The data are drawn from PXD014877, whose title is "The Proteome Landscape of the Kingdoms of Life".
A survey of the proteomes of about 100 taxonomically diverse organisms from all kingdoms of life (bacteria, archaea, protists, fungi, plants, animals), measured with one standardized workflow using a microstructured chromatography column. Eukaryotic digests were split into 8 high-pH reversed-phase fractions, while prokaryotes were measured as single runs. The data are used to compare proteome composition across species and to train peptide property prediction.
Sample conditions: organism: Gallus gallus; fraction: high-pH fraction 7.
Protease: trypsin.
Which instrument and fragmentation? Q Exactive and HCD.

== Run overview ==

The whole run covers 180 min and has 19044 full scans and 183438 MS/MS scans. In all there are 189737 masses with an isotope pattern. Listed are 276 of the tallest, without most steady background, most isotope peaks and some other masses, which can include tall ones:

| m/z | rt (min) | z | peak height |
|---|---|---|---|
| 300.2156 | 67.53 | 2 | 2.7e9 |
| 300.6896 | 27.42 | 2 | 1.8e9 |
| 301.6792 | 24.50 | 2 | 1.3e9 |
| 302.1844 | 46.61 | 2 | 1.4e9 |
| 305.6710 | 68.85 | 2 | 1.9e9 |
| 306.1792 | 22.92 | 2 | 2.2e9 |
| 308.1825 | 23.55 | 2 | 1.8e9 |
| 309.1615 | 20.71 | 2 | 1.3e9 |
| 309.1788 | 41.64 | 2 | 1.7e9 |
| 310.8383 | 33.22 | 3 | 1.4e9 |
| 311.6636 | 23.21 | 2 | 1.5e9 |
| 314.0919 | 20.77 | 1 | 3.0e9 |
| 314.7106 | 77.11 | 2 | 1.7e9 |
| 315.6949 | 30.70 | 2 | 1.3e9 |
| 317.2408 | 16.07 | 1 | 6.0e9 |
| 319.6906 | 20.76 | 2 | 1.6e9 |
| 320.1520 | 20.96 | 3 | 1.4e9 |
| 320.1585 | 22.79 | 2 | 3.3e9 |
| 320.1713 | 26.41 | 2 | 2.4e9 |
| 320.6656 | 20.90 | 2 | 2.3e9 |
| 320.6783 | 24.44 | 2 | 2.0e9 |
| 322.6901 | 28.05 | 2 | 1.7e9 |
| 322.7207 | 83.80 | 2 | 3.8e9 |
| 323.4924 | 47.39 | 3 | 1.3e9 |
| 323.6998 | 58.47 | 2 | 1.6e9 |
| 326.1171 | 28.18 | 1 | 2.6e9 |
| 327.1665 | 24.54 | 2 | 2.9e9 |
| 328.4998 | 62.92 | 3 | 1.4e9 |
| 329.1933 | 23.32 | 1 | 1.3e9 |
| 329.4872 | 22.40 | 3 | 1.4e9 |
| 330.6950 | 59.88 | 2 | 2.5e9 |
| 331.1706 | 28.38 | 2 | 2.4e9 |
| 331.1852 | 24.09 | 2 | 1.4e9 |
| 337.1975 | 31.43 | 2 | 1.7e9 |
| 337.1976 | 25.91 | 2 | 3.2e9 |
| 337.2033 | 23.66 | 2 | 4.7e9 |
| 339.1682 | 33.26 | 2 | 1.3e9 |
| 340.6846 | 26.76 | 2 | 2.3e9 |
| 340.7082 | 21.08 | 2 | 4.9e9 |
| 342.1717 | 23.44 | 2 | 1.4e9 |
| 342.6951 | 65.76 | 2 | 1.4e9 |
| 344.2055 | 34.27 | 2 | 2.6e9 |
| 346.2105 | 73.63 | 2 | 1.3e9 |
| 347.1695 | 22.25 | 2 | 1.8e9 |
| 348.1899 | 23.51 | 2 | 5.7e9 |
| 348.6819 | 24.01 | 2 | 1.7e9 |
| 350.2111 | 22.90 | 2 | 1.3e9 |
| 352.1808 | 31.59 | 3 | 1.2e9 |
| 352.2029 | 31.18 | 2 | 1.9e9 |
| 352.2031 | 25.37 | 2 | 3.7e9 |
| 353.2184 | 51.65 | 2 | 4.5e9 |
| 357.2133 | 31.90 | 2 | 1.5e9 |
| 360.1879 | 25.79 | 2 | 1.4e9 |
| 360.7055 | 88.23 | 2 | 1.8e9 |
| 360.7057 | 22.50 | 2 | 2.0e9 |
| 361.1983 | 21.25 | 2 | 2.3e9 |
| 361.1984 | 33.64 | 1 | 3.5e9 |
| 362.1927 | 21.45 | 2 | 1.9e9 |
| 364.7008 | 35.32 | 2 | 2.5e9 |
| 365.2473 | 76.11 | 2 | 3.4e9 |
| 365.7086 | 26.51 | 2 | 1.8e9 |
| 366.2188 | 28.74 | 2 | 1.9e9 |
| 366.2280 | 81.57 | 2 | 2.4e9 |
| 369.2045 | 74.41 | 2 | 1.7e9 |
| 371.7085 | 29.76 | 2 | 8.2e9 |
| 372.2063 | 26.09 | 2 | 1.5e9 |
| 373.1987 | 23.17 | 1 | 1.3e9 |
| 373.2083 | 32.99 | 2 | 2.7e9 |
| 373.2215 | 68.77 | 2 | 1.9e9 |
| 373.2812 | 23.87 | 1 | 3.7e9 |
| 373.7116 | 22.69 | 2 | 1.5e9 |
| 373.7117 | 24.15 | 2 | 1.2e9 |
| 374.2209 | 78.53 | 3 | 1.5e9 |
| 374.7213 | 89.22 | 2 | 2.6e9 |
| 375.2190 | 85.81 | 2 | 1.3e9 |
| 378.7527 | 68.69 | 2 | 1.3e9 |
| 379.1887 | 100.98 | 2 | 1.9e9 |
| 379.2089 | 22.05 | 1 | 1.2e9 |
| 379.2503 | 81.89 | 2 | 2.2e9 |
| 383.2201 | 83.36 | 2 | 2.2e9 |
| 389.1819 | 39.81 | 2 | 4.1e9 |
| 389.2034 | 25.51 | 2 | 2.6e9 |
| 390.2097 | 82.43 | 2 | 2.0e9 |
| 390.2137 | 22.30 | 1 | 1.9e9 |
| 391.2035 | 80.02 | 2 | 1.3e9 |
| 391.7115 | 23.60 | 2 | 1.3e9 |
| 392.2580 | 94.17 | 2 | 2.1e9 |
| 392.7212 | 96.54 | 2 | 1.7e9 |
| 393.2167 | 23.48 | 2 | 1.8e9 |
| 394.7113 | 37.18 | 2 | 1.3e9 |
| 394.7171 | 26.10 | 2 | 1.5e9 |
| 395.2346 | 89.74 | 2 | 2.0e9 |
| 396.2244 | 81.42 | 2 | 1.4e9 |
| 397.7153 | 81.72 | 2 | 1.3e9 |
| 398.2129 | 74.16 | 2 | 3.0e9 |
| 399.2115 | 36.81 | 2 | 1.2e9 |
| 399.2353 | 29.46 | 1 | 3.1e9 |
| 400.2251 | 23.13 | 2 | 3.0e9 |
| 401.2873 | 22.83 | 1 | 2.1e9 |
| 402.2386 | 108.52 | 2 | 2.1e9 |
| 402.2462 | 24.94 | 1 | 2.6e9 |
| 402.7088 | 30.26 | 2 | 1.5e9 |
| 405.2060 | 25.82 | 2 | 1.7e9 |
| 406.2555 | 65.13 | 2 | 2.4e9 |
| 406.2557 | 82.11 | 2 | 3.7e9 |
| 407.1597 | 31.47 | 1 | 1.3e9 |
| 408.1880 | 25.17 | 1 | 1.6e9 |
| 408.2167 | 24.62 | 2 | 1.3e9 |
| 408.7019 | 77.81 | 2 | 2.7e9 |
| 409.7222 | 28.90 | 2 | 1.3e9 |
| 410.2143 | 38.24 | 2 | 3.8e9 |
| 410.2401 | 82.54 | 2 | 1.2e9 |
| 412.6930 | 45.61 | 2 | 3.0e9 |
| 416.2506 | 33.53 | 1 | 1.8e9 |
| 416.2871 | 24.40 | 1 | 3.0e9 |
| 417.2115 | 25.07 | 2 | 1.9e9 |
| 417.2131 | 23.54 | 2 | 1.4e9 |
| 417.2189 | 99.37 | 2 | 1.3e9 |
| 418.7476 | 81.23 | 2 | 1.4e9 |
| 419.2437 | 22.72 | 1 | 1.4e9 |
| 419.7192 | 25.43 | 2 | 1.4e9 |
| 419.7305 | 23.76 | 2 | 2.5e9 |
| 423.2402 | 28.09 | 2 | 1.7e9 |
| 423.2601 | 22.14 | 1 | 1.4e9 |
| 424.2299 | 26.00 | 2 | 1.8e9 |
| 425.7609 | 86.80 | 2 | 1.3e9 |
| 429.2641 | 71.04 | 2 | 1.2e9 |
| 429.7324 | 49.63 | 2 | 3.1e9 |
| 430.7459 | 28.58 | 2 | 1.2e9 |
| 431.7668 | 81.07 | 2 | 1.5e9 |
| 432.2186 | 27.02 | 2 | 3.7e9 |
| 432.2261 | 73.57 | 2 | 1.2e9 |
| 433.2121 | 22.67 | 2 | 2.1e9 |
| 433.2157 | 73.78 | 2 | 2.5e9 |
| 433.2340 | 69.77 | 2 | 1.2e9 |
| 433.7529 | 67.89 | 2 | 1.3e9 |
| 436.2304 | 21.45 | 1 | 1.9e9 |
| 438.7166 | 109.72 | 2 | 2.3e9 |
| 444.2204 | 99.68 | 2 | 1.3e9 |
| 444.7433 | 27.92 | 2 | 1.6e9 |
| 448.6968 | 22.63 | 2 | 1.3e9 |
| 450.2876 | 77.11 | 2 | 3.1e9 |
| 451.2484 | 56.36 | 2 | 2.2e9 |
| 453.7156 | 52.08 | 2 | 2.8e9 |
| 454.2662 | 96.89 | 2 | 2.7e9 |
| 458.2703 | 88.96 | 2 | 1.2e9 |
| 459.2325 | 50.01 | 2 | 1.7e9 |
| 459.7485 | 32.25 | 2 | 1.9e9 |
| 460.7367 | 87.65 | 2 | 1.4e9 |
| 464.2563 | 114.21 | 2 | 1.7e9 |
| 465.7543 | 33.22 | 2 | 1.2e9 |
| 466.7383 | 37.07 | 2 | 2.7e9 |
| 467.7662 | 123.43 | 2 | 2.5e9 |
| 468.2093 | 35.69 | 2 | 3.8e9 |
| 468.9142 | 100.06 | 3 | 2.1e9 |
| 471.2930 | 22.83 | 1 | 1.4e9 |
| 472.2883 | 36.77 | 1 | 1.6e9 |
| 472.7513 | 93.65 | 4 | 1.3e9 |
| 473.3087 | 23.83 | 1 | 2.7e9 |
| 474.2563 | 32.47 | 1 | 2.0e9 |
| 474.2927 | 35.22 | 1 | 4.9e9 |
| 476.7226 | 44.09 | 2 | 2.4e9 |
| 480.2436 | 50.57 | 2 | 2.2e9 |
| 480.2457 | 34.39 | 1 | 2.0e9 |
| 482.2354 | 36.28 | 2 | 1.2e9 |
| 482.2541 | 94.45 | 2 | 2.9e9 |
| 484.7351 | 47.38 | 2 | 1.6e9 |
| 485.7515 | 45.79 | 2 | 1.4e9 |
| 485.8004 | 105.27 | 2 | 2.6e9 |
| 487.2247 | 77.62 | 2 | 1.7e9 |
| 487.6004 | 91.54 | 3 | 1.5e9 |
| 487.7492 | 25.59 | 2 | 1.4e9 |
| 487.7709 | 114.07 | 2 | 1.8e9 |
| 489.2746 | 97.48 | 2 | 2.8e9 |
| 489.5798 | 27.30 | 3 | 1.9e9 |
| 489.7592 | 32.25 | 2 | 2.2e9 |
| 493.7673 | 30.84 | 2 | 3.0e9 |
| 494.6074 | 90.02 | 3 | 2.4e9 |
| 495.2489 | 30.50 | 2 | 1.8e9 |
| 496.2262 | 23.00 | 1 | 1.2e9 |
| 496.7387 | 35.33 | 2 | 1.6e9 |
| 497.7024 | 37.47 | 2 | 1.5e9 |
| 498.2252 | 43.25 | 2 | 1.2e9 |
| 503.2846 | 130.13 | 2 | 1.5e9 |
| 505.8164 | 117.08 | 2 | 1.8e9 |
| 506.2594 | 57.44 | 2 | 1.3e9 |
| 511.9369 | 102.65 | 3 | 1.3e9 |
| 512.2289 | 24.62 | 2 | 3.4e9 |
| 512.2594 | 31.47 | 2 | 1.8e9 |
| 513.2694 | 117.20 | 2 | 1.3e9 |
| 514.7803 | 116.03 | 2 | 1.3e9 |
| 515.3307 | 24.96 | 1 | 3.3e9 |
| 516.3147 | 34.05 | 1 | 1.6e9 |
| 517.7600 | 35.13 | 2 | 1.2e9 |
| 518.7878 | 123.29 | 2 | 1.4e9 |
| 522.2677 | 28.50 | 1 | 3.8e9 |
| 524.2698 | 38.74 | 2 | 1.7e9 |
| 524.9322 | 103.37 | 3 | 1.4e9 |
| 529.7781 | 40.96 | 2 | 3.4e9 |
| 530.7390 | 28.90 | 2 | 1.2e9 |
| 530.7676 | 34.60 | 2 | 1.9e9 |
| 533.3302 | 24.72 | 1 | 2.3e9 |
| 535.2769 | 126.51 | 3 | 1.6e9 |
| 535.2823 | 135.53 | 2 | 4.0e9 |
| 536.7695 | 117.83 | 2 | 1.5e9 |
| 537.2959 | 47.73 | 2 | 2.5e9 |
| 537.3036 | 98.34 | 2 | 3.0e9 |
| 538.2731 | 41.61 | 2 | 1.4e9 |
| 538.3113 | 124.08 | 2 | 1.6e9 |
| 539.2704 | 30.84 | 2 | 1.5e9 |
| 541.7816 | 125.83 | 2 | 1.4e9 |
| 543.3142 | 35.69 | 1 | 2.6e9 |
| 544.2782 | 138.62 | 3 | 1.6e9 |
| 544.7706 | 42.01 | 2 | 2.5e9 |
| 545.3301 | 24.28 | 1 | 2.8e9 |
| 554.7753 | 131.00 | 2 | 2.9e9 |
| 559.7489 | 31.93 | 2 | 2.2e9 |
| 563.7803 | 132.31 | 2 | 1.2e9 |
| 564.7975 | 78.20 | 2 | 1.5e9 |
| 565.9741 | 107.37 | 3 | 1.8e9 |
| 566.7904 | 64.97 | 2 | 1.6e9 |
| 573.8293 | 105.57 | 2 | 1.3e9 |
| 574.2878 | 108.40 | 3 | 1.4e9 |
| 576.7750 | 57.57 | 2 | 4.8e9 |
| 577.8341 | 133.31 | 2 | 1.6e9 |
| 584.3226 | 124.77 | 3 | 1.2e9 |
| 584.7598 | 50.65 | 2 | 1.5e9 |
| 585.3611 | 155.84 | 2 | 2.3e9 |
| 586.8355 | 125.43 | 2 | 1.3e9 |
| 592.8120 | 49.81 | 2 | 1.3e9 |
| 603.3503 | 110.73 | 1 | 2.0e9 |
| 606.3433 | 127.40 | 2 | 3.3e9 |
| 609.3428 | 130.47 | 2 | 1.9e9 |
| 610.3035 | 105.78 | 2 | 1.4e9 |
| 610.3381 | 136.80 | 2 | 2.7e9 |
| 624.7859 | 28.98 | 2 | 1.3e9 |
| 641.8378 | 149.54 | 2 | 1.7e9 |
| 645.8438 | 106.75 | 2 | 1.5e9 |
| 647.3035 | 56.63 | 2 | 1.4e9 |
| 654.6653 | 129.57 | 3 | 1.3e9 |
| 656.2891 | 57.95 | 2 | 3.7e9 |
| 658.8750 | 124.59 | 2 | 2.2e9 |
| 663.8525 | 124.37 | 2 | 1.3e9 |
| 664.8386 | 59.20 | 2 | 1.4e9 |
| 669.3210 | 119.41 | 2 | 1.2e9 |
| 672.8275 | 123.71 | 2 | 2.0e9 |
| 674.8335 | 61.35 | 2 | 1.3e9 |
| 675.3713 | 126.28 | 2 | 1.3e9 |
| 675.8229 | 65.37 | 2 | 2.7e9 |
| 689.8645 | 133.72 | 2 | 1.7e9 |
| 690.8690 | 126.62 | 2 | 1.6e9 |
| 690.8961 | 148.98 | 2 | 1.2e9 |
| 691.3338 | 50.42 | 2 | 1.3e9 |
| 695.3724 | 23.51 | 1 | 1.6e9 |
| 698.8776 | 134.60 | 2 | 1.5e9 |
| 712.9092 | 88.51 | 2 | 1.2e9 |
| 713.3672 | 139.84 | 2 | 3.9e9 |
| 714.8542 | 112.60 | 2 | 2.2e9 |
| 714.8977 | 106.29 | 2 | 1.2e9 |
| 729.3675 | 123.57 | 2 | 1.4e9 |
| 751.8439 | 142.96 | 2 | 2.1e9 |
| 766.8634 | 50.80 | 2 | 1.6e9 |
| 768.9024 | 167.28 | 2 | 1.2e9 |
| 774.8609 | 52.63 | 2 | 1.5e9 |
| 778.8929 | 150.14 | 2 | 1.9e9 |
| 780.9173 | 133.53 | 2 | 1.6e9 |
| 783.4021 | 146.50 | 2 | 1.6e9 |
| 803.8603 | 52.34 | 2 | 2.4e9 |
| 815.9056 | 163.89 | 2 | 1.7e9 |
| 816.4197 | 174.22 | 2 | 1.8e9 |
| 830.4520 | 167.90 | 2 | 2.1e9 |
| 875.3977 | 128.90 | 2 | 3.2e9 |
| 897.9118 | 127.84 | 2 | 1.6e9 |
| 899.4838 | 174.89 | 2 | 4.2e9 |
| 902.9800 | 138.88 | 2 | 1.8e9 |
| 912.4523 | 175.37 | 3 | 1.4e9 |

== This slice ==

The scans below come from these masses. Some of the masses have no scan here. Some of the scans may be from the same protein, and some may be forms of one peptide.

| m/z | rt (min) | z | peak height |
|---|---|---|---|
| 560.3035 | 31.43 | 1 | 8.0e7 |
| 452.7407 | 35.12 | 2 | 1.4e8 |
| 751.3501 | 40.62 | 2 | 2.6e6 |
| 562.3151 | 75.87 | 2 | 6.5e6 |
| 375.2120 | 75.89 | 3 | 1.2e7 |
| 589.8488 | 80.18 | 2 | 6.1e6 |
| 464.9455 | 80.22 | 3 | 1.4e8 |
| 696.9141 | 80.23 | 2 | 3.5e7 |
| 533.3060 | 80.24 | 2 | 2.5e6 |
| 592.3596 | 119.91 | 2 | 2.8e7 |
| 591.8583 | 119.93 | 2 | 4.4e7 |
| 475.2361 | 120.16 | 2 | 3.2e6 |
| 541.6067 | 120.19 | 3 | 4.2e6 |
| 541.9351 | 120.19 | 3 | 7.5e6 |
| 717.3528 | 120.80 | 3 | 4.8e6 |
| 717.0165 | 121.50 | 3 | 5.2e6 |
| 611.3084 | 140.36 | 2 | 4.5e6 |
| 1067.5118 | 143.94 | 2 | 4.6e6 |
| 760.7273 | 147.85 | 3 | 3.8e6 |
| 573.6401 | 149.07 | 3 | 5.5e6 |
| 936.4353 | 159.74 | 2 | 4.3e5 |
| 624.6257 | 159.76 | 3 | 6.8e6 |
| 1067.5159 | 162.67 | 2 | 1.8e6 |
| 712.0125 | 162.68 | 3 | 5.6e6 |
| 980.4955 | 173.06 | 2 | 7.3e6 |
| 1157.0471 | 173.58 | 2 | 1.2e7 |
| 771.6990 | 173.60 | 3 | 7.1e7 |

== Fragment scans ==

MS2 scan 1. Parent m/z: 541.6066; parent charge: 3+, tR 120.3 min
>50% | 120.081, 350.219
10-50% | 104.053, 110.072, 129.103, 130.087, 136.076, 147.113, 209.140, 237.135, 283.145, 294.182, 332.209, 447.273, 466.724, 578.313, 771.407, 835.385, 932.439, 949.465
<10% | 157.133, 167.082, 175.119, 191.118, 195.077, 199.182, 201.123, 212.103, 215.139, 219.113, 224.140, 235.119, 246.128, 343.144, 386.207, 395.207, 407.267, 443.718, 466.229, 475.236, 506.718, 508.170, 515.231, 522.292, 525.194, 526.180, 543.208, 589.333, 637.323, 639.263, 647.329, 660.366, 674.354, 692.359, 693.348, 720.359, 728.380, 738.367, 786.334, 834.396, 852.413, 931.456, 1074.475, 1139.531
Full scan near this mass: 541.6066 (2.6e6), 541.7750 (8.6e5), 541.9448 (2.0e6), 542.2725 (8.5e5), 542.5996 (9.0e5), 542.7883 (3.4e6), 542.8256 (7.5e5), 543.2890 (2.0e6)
Interpretation: unassigned

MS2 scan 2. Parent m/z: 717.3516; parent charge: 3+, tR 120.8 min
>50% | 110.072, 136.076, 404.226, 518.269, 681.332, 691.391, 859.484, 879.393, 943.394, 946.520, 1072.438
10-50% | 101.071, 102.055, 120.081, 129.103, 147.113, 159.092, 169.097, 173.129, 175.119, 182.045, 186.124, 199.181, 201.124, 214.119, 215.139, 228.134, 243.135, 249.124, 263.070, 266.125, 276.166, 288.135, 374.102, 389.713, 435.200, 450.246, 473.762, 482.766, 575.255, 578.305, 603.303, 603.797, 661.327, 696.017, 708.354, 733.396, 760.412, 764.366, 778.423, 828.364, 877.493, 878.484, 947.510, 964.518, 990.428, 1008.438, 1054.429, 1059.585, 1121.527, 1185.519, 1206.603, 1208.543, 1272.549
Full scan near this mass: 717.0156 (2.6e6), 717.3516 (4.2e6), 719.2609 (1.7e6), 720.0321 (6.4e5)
Interpretation: NVVHQLSVSLEDM[Oxidation]YNGATR at M+1 - firm
Fragment matches:
y6 681.332
y5 518.269
y8 943.394
b9-H2O 946.520
y9 1072.438
y8-CH4SO 879.393
y4 404.226
b8-H2O 859.484
imm(Y) 136.076
b6 691.391
imm(H) 110.072
internal LS-CO 173.129
b7 778.423
a2 186.124
b9 964.518
y9-CH4SO 1008.438
b7-H2O 760.412
b5 578.305
y1 175.119
y7 828.364
internal LS 201.124
b2 214.119
b8 877.493
b9-H2O++ 473.762
y7-CH4SO 764.366
imm(E) 102.055
y2 276.166
y9-H2O 1054.429
b4 450.246
internal LE 243.135
internal DM[Oxidation] 263.070
y10 1185.519
y11 1272.549
b10-H2O 1059.585
b9++ 482.766
internal HQ 266.125
internal LE-CO 215.139
imm(Q) 101.071
y10-CH4SO 1121.527
b7++ 389.713

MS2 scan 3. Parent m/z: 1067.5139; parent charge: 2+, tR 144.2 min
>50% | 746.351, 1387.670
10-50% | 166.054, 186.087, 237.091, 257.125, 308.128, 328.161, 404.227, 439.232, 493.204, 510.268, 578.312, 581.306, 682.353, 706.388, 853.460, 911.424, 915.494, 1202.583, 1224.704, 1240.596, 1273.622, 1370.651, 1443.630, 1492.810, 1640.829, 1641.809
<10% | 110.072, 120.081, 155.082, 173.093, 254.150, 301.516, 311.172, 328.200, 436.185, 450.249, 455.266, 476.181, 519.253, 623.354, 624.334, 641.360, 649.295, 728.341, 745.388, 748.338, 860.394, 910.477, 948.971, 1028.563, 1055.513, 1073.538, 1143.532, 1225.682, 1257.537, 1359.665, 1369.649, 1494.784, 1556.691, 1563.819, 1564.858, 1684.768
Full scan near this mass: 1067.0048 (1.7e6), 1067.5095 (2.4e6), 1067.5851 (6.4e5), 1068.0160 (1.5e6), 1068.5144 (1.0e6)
Interpretation: NVVHQLSVSLEDMYN[Deamidated]GATR - fair
Fragment matches:
y4 404.227
y13 1443.630
y16++ 911.424
b5 578.312
y11 1257.537
b4 450.249
imm(H) 110.072
y15 1684.768
y5 519.253

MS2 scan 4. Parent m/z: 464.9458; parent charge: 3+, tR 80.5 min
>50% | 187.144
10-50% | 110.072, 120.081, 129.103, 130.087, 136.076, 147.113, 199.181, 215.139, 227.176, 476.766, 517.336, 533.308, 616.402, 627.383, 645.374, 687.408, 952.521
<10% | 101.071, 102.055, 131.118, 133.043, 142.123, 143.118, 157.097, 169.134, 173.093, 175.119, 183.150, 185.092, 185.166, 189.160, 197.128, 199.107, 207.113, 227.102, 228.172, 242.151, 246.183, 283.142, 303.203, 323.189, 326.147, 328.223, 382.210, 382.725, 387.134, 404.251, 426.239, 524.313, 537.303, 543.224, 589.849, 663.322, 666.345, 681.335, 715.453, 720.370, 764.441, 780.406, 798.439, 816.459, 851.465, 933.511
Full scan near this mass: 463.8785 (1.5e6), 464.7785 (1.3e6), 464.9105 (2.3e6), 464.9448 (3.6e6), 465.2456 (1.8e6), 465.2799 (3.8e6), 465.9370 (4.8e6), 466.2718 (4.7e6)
Interpretation: TIIITSHPGQVVK - firm
Fragment matches:
a2 187.144
y1-H2O 129.103
y6 627.383
internal II-CO 199.181
b2 215.139
y1 147.113
y9 952.521
imm(H) 110.072
y9++ 476.766
y1-NH3 130.087
y10++ 533.308
internal II 227.176
imm(Q) 101.071
y11++ 589.849
y2 246.183
internal PGQ 283.142
y7 764.441
internal PGQV 382.210
b2-H2O 197.128
b3 328.223
internal TSH 326.147
y8++ 426.239
y2-H2O 228.172
y7++ 382.725
Probably mixed in: LSHANSAVVLSAVK, 3+, precursor 465.94. Ions: y4 404.251, y5 517.336, y6 616.402, b7 681.335, b8 780.406

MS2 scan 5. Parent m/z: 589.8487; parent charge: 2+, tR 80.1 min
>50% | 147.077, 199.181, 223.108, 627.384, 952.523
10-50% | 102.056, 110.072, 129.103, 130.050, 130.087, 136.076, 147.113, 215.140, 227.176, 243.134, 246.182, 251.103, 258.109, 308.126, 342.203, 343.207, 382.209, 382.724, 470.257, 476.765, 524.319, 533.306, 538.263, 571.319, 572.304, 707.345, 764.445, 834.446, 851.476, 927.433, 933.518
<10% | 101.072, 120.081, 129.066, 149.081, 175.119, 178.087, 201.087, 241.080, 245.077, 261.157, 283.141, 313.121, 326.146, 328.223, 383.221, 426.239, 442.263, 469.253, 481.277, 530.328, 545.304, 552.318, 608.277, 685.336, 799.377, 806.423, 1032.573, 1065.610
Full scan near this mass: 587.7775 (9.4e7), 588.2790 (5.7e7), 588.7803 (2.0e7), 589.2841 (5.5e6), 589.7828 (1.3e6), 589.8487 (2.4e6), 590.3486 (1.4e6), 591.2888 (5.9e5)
Against scan 4, the neutral mass is about 214.13 Da lighter. Recurring here: scan 4's y2, y6, y7, y7++, y8++, y9, y9++ and y10++.
Interpretation: IITSHPGQVVK - firm
Fragment matches:
y6 627.384
y9 952.523
a2 199.181
b2 227.176
y1 147.113
y9++ 476.765
imm(H) 110.072
y1-H2O 129.103
y10++ 533.306
y8 851.476
b9 933.518
y1-NH3 130.087
y7 764.445
y2 246.182
internal IT 215.140
a5 524.319
y7++ 382.724
internal PGQV 382.209
b8 834.446
b5 552.318
y8++ 426.239
internal TSH 326.146
internal PGQVV 481.277
y10 1065.610
internal PGQ 283.141
imm(Q) 101.072
b3 328.223
y5 530.328

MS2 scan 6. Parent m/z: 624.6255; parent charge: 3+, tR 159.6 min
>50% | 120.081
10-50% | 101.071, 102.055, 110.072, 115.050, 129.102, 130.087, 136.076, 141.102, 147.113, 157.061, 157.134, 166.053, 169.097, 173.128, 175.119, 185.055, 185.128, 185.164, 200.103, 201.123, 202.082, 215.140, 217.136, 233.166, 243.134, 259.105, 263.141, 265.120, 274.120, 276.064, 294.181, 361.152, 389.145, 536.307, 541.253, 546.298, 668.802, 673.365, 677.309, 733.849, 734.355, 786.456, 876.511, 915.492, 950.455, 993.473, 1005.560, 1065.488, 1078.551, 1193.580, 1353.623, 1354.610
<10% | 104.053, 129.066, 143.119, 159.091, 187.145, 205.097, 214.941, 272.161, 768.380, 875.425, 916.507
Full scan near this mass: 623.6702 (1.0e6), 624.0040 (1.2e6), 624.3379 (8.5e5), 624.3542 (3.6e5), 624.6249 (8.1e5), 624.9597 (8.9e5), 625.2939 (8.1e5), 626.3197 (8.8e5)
Interpretation: SNGFIC[Carbamidomethyl]DYELHELFK - firm
Fragment matches:
imm(F) 120.081
imm(Y) 136.076
y1 147.113
y10++ 677.309
internal EL-CO 215.140
b2 202.082
internal EL 243.134
y1-H2O 129.102
b3 259.105
y2 294.181
y10 1353.623
b4-NH3 389.145
imm(H) 110.072
y1-NH3 130.087
y5 673.365
y9 1193.580
internal C[Carbamidomethyl]D 276.064
internal IC[Carbamidomethyl] 274.120
b2-NH3 185.055
y6 786.456
imm(E) 102.055
y7 915.492
y11++ M+1 734.355
y8 1078.551
y10-NH3++ 668.802
y11++ 733.849
y4 536.307
internal GF 205.097

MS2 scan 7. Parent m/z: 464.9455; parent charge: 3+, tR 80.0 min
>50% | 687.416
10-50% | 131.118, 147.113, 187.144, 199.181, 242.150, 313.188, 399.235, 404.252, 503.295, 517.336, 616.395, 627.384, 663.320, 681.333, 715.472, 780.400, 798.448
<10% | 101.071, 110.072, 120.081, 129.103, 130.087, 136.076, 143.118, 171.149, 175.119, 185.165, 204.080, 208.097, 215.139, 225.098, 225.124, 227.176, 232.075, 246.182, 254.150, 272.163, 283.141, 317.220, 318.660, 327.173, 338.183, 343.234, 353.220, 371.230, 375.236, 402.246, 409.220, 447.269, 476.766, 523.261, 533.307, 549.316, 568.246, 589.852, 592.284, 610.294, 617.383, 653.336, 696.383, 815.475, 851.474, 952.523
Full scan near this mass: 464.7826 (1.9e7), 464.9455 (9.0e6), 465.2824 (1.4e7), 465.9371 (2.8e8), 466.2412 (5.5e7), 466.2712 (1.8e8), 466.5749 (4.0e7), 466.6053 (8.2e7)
Same precursor as scan 4 and at about the same time. Recurring here: that scan's b2, y1, y2, y6, y9, y9++, y10++ and y11++.
Interpretation: TIIITSHPGQVVK - firm
Fragment matches:
a2 187.144
y6 627.384
y1 147.113
b2 215.139
y9 952.523
imm(H) 110.072
y2 246.182
y1-H2O 129.103
imm(Q) 101.071
y1-NH3 130.087
y10++ 533.307
y9++ 476.766
y11++ 589.852
y8 851.474
Probably mixed in: LSHANSAVVLSAVK, 3+, precursor 465.94. Ions: y3 317.220, b3 338.183, y4 404.252, b4 409.220, y5 517.336, b5 523.261, b6 610.294, b7 681.333, y7 715.472, b8 780.400

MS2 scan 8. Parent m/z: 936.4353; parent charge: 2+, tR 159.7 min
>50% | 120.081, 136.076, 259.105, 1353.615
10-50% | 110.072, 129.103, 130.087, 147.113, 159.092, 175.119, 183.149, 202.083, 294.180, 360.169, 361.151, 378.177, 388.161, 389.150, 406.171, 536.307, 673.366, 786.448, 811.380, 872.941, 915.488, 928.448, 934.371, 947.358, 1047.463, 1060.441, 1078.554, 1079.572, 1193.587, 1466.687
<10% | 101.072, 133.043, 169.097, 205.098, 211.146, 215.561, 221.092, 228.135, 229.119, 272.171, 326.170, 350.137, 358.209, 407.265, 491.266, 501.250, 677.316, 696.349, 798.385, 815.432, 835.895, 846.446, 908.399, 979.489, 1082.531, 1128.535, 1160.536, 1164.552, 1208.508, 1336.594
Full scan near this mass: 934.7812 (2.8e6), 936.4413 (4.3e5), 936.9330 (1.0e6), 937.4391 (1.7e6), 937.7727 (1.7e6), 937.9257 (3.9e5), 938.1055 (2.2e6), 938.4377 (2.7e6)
Same neutral mass as scan 6, in a different charge state and at about the same time. The peaks in common include scan 6's y4, y5, y6, y7, y8, y9, y10 and y10++.
Interpretation: SNGFIC[Carbamidomethyl]DYELHELFK - firm
Fragment matches:
y10 1353.615
b3 259.105
imm(F) 120.081
imm(Y) 136.076
y11 1466.687
a4 378.177
b4 406.171
b2 202.083
y8 1078.554
y9 1193.587
y1 147.113
y2 294.180
y1-H2O 129.103
imm(H) 110.072
y7 915.488
b4-NH3 389.150
y5 673.366
y1-NH3 130.087
y6 786.448
y4 536.307
b4-H2O 388.161
y13++ 835.895
y3 407.265
y10++ 677.316
internal GF 205.098
b5-H2O 501.250
imm(C(cam)) 133.043
y12-H2O++ 798.385
y10-NH3 1336.594

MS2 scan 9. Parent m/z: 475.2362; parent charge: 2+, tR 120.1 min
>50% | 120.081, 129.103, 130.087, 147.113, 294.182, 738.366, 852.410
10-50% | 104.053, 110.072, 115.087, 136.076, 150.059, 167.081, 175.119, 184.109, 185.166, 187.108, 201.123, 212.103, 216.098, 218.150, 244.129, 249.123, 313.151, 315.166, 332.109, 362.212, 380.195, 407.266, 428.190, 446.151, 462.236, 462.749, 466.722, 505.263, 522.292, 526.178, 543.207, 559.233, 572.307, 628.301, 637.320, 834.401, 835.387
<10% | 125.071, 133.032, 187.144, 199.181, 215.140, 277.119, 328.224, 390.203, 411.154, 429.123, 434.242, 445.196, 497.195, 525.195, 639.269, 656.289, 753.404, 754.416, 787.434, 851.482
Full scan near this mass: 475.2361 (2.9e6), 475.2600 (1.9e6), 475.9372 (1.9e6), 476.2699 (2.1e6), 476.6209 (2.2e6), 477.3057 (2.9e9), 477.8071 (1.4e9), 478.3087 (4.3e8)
Interpretation: PNTDDLFK - firm
Fragment matches:
y7 852.410
y1 147.113
imm(F) 120.081
y1-H2O 129.103
y1-NH3 130.087
y6 738.366
y2 294.182
b2 212.103
y7-NH3 835.387
b5 543.207
y3 407.266
internal NTDD 446.151
y4 522.292
a2 184.109
y4-NH3 505.263
precursor-NH3++ 466.722
internal TDD 332.109
y5 637.320
b5-NH3 526.178
internal NT 216.098
y7-H2O 834.401
b3 313.151
b5-H2O 525.195
b6 656.289
b4-NH3 411.154
internal TDDL 445.196
b6-NH3 639.269

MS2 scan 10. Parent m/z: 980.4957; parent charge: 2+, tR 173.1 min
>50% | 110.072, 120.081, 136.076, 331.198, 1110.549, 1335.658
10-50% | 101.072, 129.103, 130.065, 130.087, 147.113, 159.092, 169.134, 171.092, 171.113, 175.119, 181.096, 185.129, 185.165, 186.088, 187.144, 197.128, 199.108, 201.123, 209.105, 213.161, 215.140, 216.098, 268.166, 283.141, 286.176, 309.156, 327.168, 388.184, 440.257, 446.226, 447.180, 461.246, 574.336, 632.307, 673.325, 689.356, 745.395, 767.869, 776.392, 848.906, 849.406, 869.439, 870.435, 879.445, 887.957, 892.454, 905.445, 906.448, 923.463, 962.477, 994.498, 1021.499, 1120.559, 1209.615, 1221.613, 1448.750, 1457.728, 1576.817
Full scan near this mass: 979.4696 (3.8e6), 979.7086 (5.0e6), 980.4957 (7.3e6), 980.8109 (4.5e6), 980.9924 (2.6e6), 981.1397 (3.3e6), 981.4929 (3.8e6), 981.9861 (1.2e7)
Interpretation: ANPTQLNTVEFLWDPSK - firm
Fragment matches:
y3 331.198
y11 1335.658
imm(F) 120.081
internal PTQ 327.168
y4 446.226
y12 1448.750
y5 632.307
y1-H2O 129.103
y8 1021.499
y1 147.113
internal PTQ-H2O 309.156
y15++ 887.957
b2 186.088
y7 892.454
imm(W) 159.092
y9 1120.559
y10 1221.613
imm(Q) 101.072
y15-NH3++ 879.445
y6 745.395
y1-NH3 130.087
y13 1576.817
b3 283.141

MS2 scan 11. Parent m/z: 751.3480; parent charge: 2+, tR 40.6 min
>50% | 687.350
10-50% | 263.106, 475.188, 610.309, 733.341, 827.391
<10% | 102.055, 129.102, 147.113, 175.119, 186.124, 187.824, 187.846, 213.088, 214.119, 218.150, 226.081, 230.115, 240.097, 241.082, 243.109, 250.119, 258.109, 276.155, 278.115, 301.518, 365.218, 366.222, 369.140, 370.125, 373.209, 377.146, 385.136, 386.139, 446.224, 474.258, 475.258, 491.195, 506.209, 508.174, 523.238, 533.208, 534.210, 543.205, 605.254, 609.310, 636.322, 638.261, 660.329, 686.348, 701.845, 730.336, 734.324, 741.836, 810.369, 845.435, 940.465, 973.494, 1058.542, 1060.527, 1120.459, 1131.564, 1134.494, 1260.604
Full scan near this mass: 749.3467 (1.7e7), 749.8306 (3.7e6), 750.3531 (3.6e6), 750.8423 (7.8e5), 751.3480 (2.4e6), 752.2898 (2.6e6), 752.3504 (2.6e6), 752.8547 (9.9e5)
Interpretation: QEESSLPPENENK at M+1 - good
Fragment matches:
y7 827.391
b3-NH3 370.125
precursor-H2O++ 741.836
y6 730.336
y1 147.113
b2 258.109
y1-H2O 129.102
b2-NH3 241.082
imm(E) 102.055
y7-NH3 810.369
b5-H2O 543.205
b2-H2O 240.097
y8 940.465
a2 230.115
b3-H2O 369.140

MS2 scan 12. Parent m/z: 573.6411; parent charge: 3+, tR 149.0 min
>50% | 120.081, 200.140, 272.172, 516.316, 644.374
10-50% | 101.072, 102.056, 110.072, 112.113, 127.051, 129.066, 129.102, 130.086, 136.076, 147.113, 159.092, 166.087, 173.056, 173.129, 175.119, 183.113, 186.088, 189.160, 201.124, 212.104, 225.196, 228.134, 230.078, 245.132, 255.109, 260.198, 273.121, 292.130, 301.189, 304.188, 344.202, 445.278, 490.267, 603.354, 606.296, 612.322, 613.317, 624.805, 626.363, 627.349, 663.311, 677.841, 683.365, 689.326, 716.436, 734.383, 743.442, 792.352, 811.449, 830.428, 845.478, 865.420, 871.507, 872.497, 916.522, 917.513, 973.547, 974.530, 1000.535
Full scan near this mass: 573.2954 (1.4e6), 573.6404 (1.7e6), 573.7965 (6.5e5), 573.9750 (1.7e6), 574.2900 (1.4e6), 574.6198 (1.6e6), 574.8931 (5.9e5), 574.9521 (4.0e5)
Interpretation: [Carbamidomethyl]-GIYQSLEGAVQAGQLK - fair
Fragment matches:
a2 200.140
y5 516.316
y6 644.374
b2 228.134
imm(Y) 136.076
y6-NH3 627.349
imm(E) 102.056
y4 445.278
y9 871.507
imm(Q) 101.072
y7 743.442
y1-H2O 129.102
y1 147.113
y1-NH3 130.086
y2 260.198
y10 1000.535
b5 606.296

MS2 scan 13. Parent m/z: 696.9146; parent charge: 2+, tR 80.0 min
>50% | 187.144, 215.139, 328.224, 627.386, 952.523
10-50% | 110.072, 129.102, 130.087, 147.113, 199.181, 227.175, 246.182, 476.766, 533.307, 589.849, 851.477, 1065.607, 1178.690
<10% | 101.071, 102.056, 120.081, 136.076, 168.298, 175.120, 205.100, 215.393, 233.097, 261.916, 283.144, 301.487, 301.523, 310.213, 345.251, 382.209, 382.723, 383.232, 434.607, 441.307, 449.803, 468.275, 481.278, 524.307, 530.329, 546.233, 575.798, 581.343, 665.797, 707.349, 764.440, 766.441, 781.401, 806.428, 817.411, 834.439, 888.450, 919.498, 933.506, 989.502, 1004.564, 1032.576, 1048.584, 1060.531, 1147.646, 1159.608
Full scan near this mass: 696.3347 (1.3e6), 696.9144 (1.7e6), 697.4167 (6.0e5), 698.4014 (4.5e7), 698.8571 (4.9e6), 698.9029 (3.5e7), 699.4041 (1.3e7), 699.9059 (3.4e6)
The same neutral mass as scan 7, in a different charge state and at about the same time. Recurring here: scan 7's y1, y2, y6, y8, y9, y9++, y10++ and y11++.
Interpretation: TIIITSHPGQVVK - firm
Fragment matches:
a2 187.144
b2 215.139
y9 952.523
y6 627.386
b3 328.224
y10 1065.607
y11 1178.690
y8 851.477
y11++ 589.849
y1 147.113
y10++ 533.307
y1-H2O 129.102
internal II-CO 199.181
y2 246.182
y1-NH3 130.087
imm(H) 110.072
y9++ 476.766
internal II 227.175
y7 764.440
b11 1147.646
imm(Q) 101.071
internal PGQV 382.209
internal PGQVV 481.278
b7 766.441
b10 1048.584
b3-H2O 310.213
y10-H2O++ 524.307
b4 441.307
y3 345.251
y5 530.329
y8-NH3 834.439
y11-NH3++ 581.343
y7++ 382.723

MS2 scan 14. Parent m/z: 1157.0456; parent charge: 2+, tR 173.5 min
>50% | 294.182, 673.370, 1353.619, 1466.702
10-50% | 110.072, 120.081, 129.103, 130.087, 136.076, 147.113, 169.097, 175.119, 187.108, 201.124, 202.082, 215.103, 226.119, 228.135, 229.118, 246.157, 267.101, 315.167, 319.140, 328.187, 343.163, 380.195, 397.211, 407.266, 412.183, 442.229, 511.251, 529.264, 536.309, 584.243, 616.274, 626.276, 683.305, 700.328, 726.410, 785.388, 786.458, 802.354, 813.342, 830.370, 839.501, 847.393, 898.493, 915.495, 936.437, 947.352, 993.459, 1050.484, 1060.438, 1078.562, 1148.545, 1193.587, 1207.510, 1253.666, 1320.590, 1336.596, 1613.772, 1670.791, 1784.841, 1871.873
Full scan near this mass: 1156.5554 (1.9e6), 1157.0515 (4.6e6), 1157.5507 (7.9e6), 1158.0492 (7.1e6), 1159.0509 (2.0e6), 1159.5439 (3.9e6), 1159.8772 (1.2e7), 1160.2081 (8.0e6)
Compared with scan 8, this peptide measures about 441.22 Da heavier. The peaks in common include that scan's y4, y5, y6, y7, y8, y9, y10 and y11. Shifted by that mass: that scan's b3 to 700.328 (b7 here), b4 to 847.393 (b8 here).
Interpretation: VDLNSNGFIC[Carbamidomethyl]DYELHELFK - firm
Fragment matches:
y10 1353.619
y5 673.370
y11 1466.702
y2 294.182
y4 536.309
b2 215.103
y3 407.266
y6 786.458
y13 1670.791
y8 1078.562
internal LN 228.135
y1 147.113
y9 1193.587
imm(F) 120.081
b3 328.187
b7-NH3 683.305
y7 915.495
internal NS 202.082
y1-H2O 129.103
imm(H) 110.072
b4 442.229
precursor-NH3++ 1148.545
b8-NH3 830.370
internal DL-CO 201.124
internal DLN 343.163
y12 1613.772
internal DL 229.118
b5 529.264
y14 1784.841
y1-NH3 130.087
internal ELH 380.195
b7 700.328
b5-H2O 511.251
a2 187.108
y15++ 936.437
y15 1871.873
internal LNS 315.167
imm(Y) 136.076
y10-NH3 1336.596
b6-NH3 626.276
b8 847.393
y16++ 993.459
internal NGF 319.140

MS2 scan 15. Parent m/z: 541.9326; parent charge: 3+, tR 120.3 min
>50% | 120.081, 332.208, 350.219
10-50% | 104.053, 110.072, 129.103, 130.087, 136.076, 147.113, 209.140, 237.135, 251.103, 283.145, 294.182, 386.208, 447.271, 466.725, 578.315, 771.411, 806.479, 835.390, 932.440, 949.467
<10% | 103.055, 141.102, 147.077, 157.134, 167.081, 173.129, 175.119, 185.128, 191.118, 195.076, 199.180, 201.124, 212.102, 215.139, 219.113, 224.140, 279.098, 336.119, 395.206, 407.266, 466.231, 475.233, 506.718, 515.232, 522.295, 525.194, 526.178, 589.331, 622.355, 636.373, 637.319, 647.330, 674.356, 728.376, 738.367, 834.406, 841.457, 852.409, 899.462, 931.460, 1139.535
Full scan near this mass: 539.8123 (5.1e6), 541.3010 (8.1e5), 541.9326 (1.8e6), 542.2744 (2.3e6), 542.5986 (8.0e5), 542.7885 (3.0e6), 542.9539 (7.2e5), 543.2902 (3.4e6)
Interpretation: no peptide assigned

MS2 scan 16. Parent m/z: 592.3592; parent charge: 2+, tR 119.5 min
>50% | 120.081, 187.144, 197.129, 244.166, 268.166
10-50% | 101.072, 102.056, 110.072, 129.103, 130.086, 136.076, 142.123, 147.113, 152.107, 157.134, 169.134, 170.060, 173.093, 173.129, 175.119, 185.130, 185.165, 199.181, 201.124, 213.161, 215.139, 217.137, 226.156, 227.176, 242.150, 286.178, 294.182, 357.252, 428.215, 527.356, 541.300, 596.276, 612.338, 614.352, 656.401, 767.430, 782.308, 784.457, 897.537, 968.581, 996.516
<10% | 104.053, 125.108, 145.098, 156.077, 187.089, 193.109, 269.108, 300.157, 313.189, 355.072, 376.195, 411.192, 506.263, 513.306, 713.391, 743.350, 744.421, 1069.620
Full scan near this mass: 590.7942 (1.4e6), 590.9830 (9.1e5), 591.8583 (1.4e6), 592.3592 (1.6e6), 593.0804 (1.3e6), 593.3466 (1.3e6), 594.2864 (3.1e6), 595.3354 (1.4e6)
Interpretation: LTALQEGLIPK at M+1 - firm
Fragment matches:
y2 244.166
b2-H2O 197.129
a2 187.144
b3-H2O 268.166
y1 147.113
y1-H2O 129.103
y7 784.457
y9 968.581
b2 215.139
internal AL-CO 157.134
y6 656.401
internal LI-CO 199.181
internal LI 227.176
y8 897.537
b3 286.178
y1-NH3 130.086
y2-H2O 226.156
internal LQ 242.150
imm(Q) 101.072
internal AL 185.130
internal TA 173.093
y3 357.252
internal LQEG 428.215
y7-NH3 767.430
imm(E) 102.056
y5 527.356
b7 713.391
y10 1069.620
internal EGL 300.157
internal TA-CO 145.098
internal ALQ 313.189

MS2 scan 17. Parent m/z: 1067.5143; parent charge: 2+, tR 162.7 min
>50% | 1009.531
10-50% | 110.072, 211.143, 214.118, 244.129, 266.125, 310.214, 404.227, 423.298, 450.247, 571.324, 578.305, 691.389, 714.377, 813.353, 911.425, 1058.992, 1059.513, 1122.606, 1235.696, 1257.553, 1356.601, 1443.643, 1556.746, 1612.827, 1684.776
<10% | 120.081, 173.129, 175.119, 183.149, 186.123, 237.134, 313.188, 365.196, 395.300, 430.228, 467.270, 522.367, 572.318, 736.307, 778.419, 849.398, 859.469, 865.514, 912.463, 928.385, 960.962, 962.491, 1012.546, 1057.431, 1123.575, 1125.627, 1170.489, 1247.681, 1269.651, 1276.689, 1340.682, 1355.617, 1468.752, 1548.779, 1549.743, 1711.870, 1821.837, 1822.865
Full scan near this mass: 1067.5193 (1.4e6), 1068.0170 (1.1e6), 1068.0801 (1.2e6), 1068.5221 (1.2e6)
Interpretation: NVVHQLSVSLEDMYN[Deamidated]GATR - good
Fragment matches:
y16++ 911.425
y13 1443.643
y14 1556.746
b5 578.305
y11 1257.553
y4 404.227
imm(H) 110.072
y15 1684.776
b4 450.247
precursor-NH3++ 1058.992
y7 813.353
b2 214.118
b6 691.389
y12 1356.601
internal HQ 266.125
y16 1821.837
b7 778.419
a2 186.123
y17++ 960.962
y9 1057.431
y1 175.119
internal VH 237.134
b8-H2O 859.469
y8 928.385
b3 313.188
internal VHQ 365.196

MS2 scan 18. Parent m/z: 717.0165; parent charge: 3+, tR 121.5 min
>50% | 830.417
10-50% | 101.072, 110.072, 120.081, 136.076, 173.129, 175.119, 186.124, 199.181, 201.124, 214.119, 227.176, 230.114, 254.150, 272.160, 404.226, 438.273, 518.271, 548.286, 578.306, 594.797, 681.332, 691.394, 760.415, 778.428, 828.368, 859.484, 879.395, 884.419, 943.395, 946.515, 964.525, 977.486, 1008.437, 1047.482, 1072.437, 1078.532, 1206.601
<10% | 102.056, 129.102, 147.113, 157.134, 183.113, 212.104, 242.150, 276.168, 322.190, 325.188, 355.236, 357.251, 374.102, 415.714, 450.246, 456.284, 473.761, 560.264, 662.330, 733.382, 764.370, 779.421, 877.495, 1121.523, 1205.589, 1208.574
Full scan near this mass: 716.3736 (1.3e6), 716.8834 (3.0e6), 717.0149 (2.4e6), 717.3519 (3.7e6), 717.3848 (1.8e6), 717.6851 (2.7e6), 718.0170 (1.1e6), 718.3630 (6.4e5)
Compared with scan 17, this peptide measures about 15.01 Da heavier. Shared peaks include scan 17's b2, b4, b5, b6, b7, y1 and y4. Shifted by that mass: that scan's y7 to 828.368, y8 to 943.395, y9 to 1072.437.
Interpretation: NVVHQLSVSLEDM[Oxidation]YNGATR - firm
Fragment matches:
y6 681.332
y5 518.271
y8 943.395
b9-H2O 946.515
imm(Q) 101.072
y9 1072.437
y8-CH4SO 879.395
imm(Y) 136.076
b6 691.394
y1 175.119
b8-H2O 859.484
y4 404.226
imm(H) 110.072
b9 964.525
y7 828.368
a2 186.124
b7 778.428
b7-H2O 760.415
y9-CH4SO 1008.437
b5 578.306
b2 214.119
internal GAT 230.114
internal GAT-H2O 212.104
b8 877.495
b9-H2O++ 473.761
y7-CH4SO 764.370
y2 276.168
imm(E) 102.056
y10-CH4SO 1121.523
b4 450.246

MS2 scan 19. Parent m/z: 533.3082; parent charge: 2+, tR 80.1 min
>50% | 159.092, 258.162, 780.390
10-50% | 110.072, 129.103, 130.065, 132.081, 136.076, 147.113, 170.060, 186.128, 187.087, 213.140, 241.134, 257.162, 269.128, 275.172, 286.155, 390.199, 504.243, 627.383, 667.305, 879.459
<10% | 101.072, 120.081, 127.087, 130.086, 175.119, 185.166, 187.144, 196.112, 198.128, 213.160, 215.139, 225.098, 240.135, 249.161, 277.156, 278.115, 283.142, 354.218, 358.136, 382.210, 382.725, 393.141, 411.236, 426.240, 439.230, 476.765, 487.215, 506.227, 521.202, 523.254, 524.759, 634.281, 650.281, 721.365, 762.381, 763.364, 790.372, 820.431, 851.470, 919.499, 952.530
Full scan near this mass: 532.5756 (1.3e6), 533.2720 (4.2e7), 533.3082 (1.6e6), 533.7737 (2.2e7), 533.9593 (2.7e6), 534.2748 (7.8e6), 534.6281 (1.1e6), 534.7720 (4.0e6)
Compared with scan 5, the neutral mass is about 113.08 Da lighter. Recurring here: scan 5's y1, y6, y7++, y8, y8++, y9 and y9++. Shifted by that mass: scan 5's b3 to 215.139 (b2 here), b5 to 439.230 (b4 here), b8 to 721.365 (b7 here), b9 to 820.431 (b8 here).
Interpretation: ITSHPGQVVK - good
Fragment matches:
y6 627.383
imm(H) 110.072
y1 147.113
y1-H2O 129.103
y9++ 476.765
y8 851.470
b8 820.431
y1-NH3 130.086
a2 187.144
b7 721.365
y7++ 382.725
a4 411.236
y8++ 426.240
b2 215.139
b4 439.230
b9 919.499
y9 952.530
imm(Q) 101.072

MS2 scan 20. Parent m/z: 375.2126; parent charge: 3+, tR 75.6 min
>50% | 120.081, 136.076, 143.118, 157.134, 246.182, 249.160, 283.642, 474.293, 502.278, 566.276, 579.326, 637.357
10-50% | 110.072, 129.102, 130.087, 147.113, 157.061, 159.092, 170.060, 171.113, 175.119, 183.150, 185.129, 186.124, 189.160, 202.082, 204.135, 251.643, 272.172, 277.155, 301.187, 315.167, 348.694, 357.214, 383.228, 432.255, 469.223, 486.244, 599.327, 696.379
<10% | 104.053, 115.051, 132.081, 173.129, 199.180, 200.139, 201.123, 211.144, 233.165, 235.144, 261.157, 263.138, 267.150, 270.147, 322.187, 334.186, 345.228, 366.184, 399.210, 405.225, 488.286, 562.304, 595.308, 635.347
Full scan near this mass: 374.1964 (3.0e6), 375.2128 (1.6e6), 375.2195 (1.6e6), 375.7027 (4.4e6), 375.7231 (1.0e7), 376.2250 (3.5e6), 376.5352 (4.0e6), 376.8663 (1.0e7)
Interpretation: SNLIPLSSHR - good
Fragment matches:
y4 486.244
y6++ 348.694
y1 175.119
y6 696.379
y5 599.327
b2 202.082
b3 315.167
imm(H) 110.072
y3 399.210

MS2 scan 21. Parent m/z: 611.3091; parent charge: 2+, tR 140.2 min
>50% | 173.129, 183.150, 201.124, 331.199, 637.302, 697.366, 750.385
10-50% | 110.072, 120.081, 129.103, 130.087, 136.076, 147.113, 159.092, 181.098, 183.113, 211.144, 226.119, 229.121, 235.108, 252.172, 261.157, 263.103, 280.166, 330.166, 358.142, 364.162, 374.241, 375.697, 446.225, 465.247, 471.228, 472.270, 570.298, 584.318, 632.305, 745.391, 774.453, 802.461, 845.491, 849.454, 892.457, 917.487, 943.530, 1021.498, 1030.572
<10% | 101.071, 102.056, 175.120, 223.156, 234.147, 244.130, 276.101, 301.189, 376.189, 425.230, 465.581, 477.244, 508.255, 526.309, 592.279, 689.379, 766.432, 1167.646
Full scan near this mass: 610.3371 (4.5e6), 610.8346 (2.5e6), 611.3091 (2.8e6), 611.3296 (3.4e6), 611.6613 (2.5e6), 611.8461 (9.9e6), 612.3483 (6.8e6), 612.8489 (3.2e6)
Relative to scan 10, this peptide measures about 738.37 Da lighter. Recurring here: scan 10's y1, y3, y4, y5, y6, y7 and y8.
Interpretation: TVEFLWDPSK - firm
Fragment matches:
a2 173.129
b2 201.124
y3 331.199
y1-H2O 129.103
y8 1021.498
y1 147.113
b2-H2O 183.113
imm(F) 120.081
y7 892.457
y5 632.305
y4 446.225
imm(W) 159.092
y6 745.391
b3 330.166
y1-NH3 130.087
imm(E) 102.056
y2 234.147
internal VEF 376.189

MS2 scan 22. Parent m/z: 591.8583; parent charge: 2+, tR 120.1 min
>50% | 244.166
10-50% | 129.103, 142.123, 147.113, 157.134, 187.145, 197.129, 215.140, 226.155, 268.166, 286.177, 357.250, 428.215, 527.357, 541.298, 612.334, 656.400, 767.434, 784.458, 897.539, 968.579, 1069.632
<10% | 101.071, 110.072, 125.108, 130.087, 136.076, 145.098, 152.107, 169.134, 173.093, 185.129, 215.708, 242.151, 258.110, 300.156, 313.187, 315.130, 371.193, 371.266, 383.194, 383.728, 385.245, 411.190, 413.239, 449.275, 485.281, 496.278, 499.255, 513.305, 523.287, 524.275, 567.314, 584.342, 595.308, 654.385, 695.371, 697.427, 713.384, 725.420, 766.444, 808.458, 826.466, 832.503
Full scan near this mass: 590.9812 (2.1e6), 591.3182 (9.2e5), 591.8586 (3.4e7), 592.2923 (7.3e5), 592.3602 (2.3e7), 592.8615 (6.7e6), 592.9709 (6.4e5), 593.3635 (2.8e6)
Interpretation: LTALQEGLIPK - firm
Fragment matches:
y2 244.166
b3-H2O 268.166
b2-H2O 197.129
a2 187.145
y9 968.579
y7 784.458
b2 215.140
y8 897.539
y6 656.400
b3 286.177
y1 147.113
y7-NH3 767.434
y10 1069.632
internal AL-CO 157.134
y2-H2O 226.155
y1-H2O 129.103
y5 527.357
y3 357.250
internal LQEG 428.215
internal TA 173.093
internal LQ 242.151
internal AL 185.129
b7 713.384
b8 826.466
internal ALQ 313.187
y1-NH3 130.087
b8-H2O 808.458
y7-H2O++ 383.728
imm(Q) 101.071
internal EGL 300.156
y7-H2O 766.444
internal QE 258.110
internal TA-CO 145.098
internal EGLI 413.239
internal QEG 315.130
internal LQE 371.193
b7-H2O 695.371
y8++ 449.275

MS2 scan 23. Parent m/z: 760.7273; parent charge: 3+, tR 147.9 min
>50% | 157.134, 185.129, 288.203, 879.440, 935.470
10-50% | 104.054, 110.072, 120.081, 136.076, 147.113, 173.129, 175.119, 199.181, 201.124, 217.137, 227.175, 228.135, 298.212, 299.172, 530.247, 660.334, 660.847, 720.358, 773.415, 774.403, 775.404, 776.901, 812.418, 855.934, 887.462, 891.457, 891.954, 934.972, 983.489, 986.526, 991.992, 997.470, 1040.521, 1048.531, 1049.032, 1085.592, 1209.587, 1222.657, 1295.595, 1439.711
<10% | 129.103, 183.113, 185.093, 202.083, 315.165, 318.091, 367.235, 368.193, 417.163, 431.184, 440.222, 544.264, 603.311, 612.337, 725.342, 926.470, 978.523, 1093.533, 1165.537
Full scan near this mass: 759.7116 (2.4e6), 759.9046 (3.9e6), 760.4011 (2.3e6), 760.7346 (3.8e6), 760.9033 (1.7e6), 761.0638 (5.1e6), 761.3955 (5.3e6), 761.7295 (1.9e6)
Interpretation: LALNSASAIGC[Carbamidomethyl]HVVNIGAEDLR - firm
Fragment matches:
b2 185.129
y2 288.203
a2 157.134
y18++ M+1 935.470
y16++ 855.934
y9 986.526
y6 660.334
y19++ 991.992
y18++ 934.972
y17++ M+1 891.954
y8 887.462
y17++ 891.457
y20++ M+1 1049.032
y13++ 720.358
internal LN 228.135
y10 1085.592
y13 1439.711
y14++ 776.901
y15++ 812.418
y20++ 1048.531
y11 1222.657
y19-NH3++ 983.489
y7 773.415
y1 175.119
b3 298.212
imm(H) 110.072
b11-H2O 1040.521
internal ALN 299.172
internal NS 202.083
internal LNS 315.165
y5 603.311

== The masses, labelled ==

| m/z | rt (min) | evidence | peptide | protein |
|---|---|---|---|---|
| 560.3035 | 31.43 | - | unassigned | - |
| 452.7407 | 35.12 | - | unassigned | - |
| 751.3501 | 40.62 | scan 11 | QEESSLPPENENK at M+1 | TFCP2 |
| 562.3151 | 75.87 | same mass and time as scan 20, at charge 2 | SNLIPLSSHR | SAP130 |
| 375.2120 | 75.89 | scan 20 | SNLIPLSSHR | SAP130 |
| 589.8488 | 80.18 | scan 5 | IITSHPGQVVK | DNAJA1 |
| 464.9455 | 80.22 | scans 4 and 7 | TIIITSHPGQVVK | DNAJA1 |
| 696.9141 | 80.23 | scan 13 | TIIITSHPGQVVK | DNAJA1 |
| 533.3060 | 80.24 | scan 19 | ITSHPGQVVK | DNAJA1 |
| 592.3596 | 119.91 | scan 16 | LTALQEGLIPK at M+1 | SAP130 |
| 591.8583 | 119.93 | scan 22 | LTALQEGLIPK | SAP130 |
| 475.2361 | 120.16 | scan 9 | PNTDDLFK | PLS3 |
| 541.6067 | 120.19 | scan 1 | unassigned | - |
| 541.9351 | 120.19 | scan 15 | unassigned | - |
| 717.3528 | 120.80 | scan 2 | NVVHQLSVSLEDM[Oxidation]YNGATR at M+1 | DNAJA1 |
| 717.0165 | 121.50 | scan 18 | NVVHQLSVSLEDM[Oxidation]YNGATR | DNAJA1 |
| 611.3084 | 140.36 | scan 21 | TVEFLWDPSK | TFCP2 |
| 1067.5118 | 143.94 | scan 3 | NVVHQLSVSLEDMYN[Deamidated]GATR (uncertain) | DNAJA1, if the peptide is right |
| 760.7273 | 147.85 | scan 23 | LALNSASAIGC[Carbamidomethyl]HVVNIGAEDLR | PLS3 |
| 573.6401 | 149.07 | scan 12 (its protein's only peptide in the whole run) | [Carbamidomethyl]-GIYQSLEGAVQAGQLK (uncertain) | PLEC, if the peptide is right (rests on one peptide) |
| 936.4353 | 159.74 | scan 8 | SNGFIC[Carbamidomethyl]DYELHELFK | PLS3 |
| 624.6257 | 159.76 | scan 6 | SNGFIC[Carbamidomethyl]DYELHELFK | PLS3 |
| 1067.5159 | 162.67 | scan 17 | NVVHQLSVSLEDMYN[Deamidated]GATR | DNAJA1 |
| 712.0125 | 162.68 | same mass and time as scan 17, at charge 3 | NVVHQLSVSLEDMYN[Deamidated]GATR | DNAJA1 |
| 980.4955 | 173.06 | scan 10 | ANPTQLNTVEFLWDPSK | TFCP2 |
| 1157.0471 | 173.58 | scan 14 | VDLNSNGFIC[Carbamidomethyl]DYELHELFK | PLS3 |
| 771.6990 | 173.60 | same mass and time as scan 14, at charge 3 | VDLNSNGFIC[Carbamidomethyl]DYELHELFK | PLS3 |

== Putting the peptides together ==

- Scans 2, 4, 5, 7, 13, 17, 18 and 19: 4 peptides of DnaJ homolog subfamily A member 1 (DNAJA1, A0A1L1RZR2). These scans cover residues 142-160 and 320-332 of its 433 residues. Scan 3 may belong here too.
- Scans 6, 8, 9, 14 and 23: 4 peptides of Plastin-3 (PLS3, P13797, Homo sapiens). These scans cover residues 24-42, 151-158 and 199-220 of its 630 residues.
- Scans 10, 11 and 21: 3 peptides of Transcription factor CP2 (TFCP2, Q7T2U9). These scans cover residues 51-63 and 165-181 of its 496 residues.
- Scans 16, 20 and 22: 2 peptides of Histone deacetylase complex subunit SAP130 (SAP130, Q5F3U0). These scans cover residues 430-439 and 978-988 of its 1057 residues.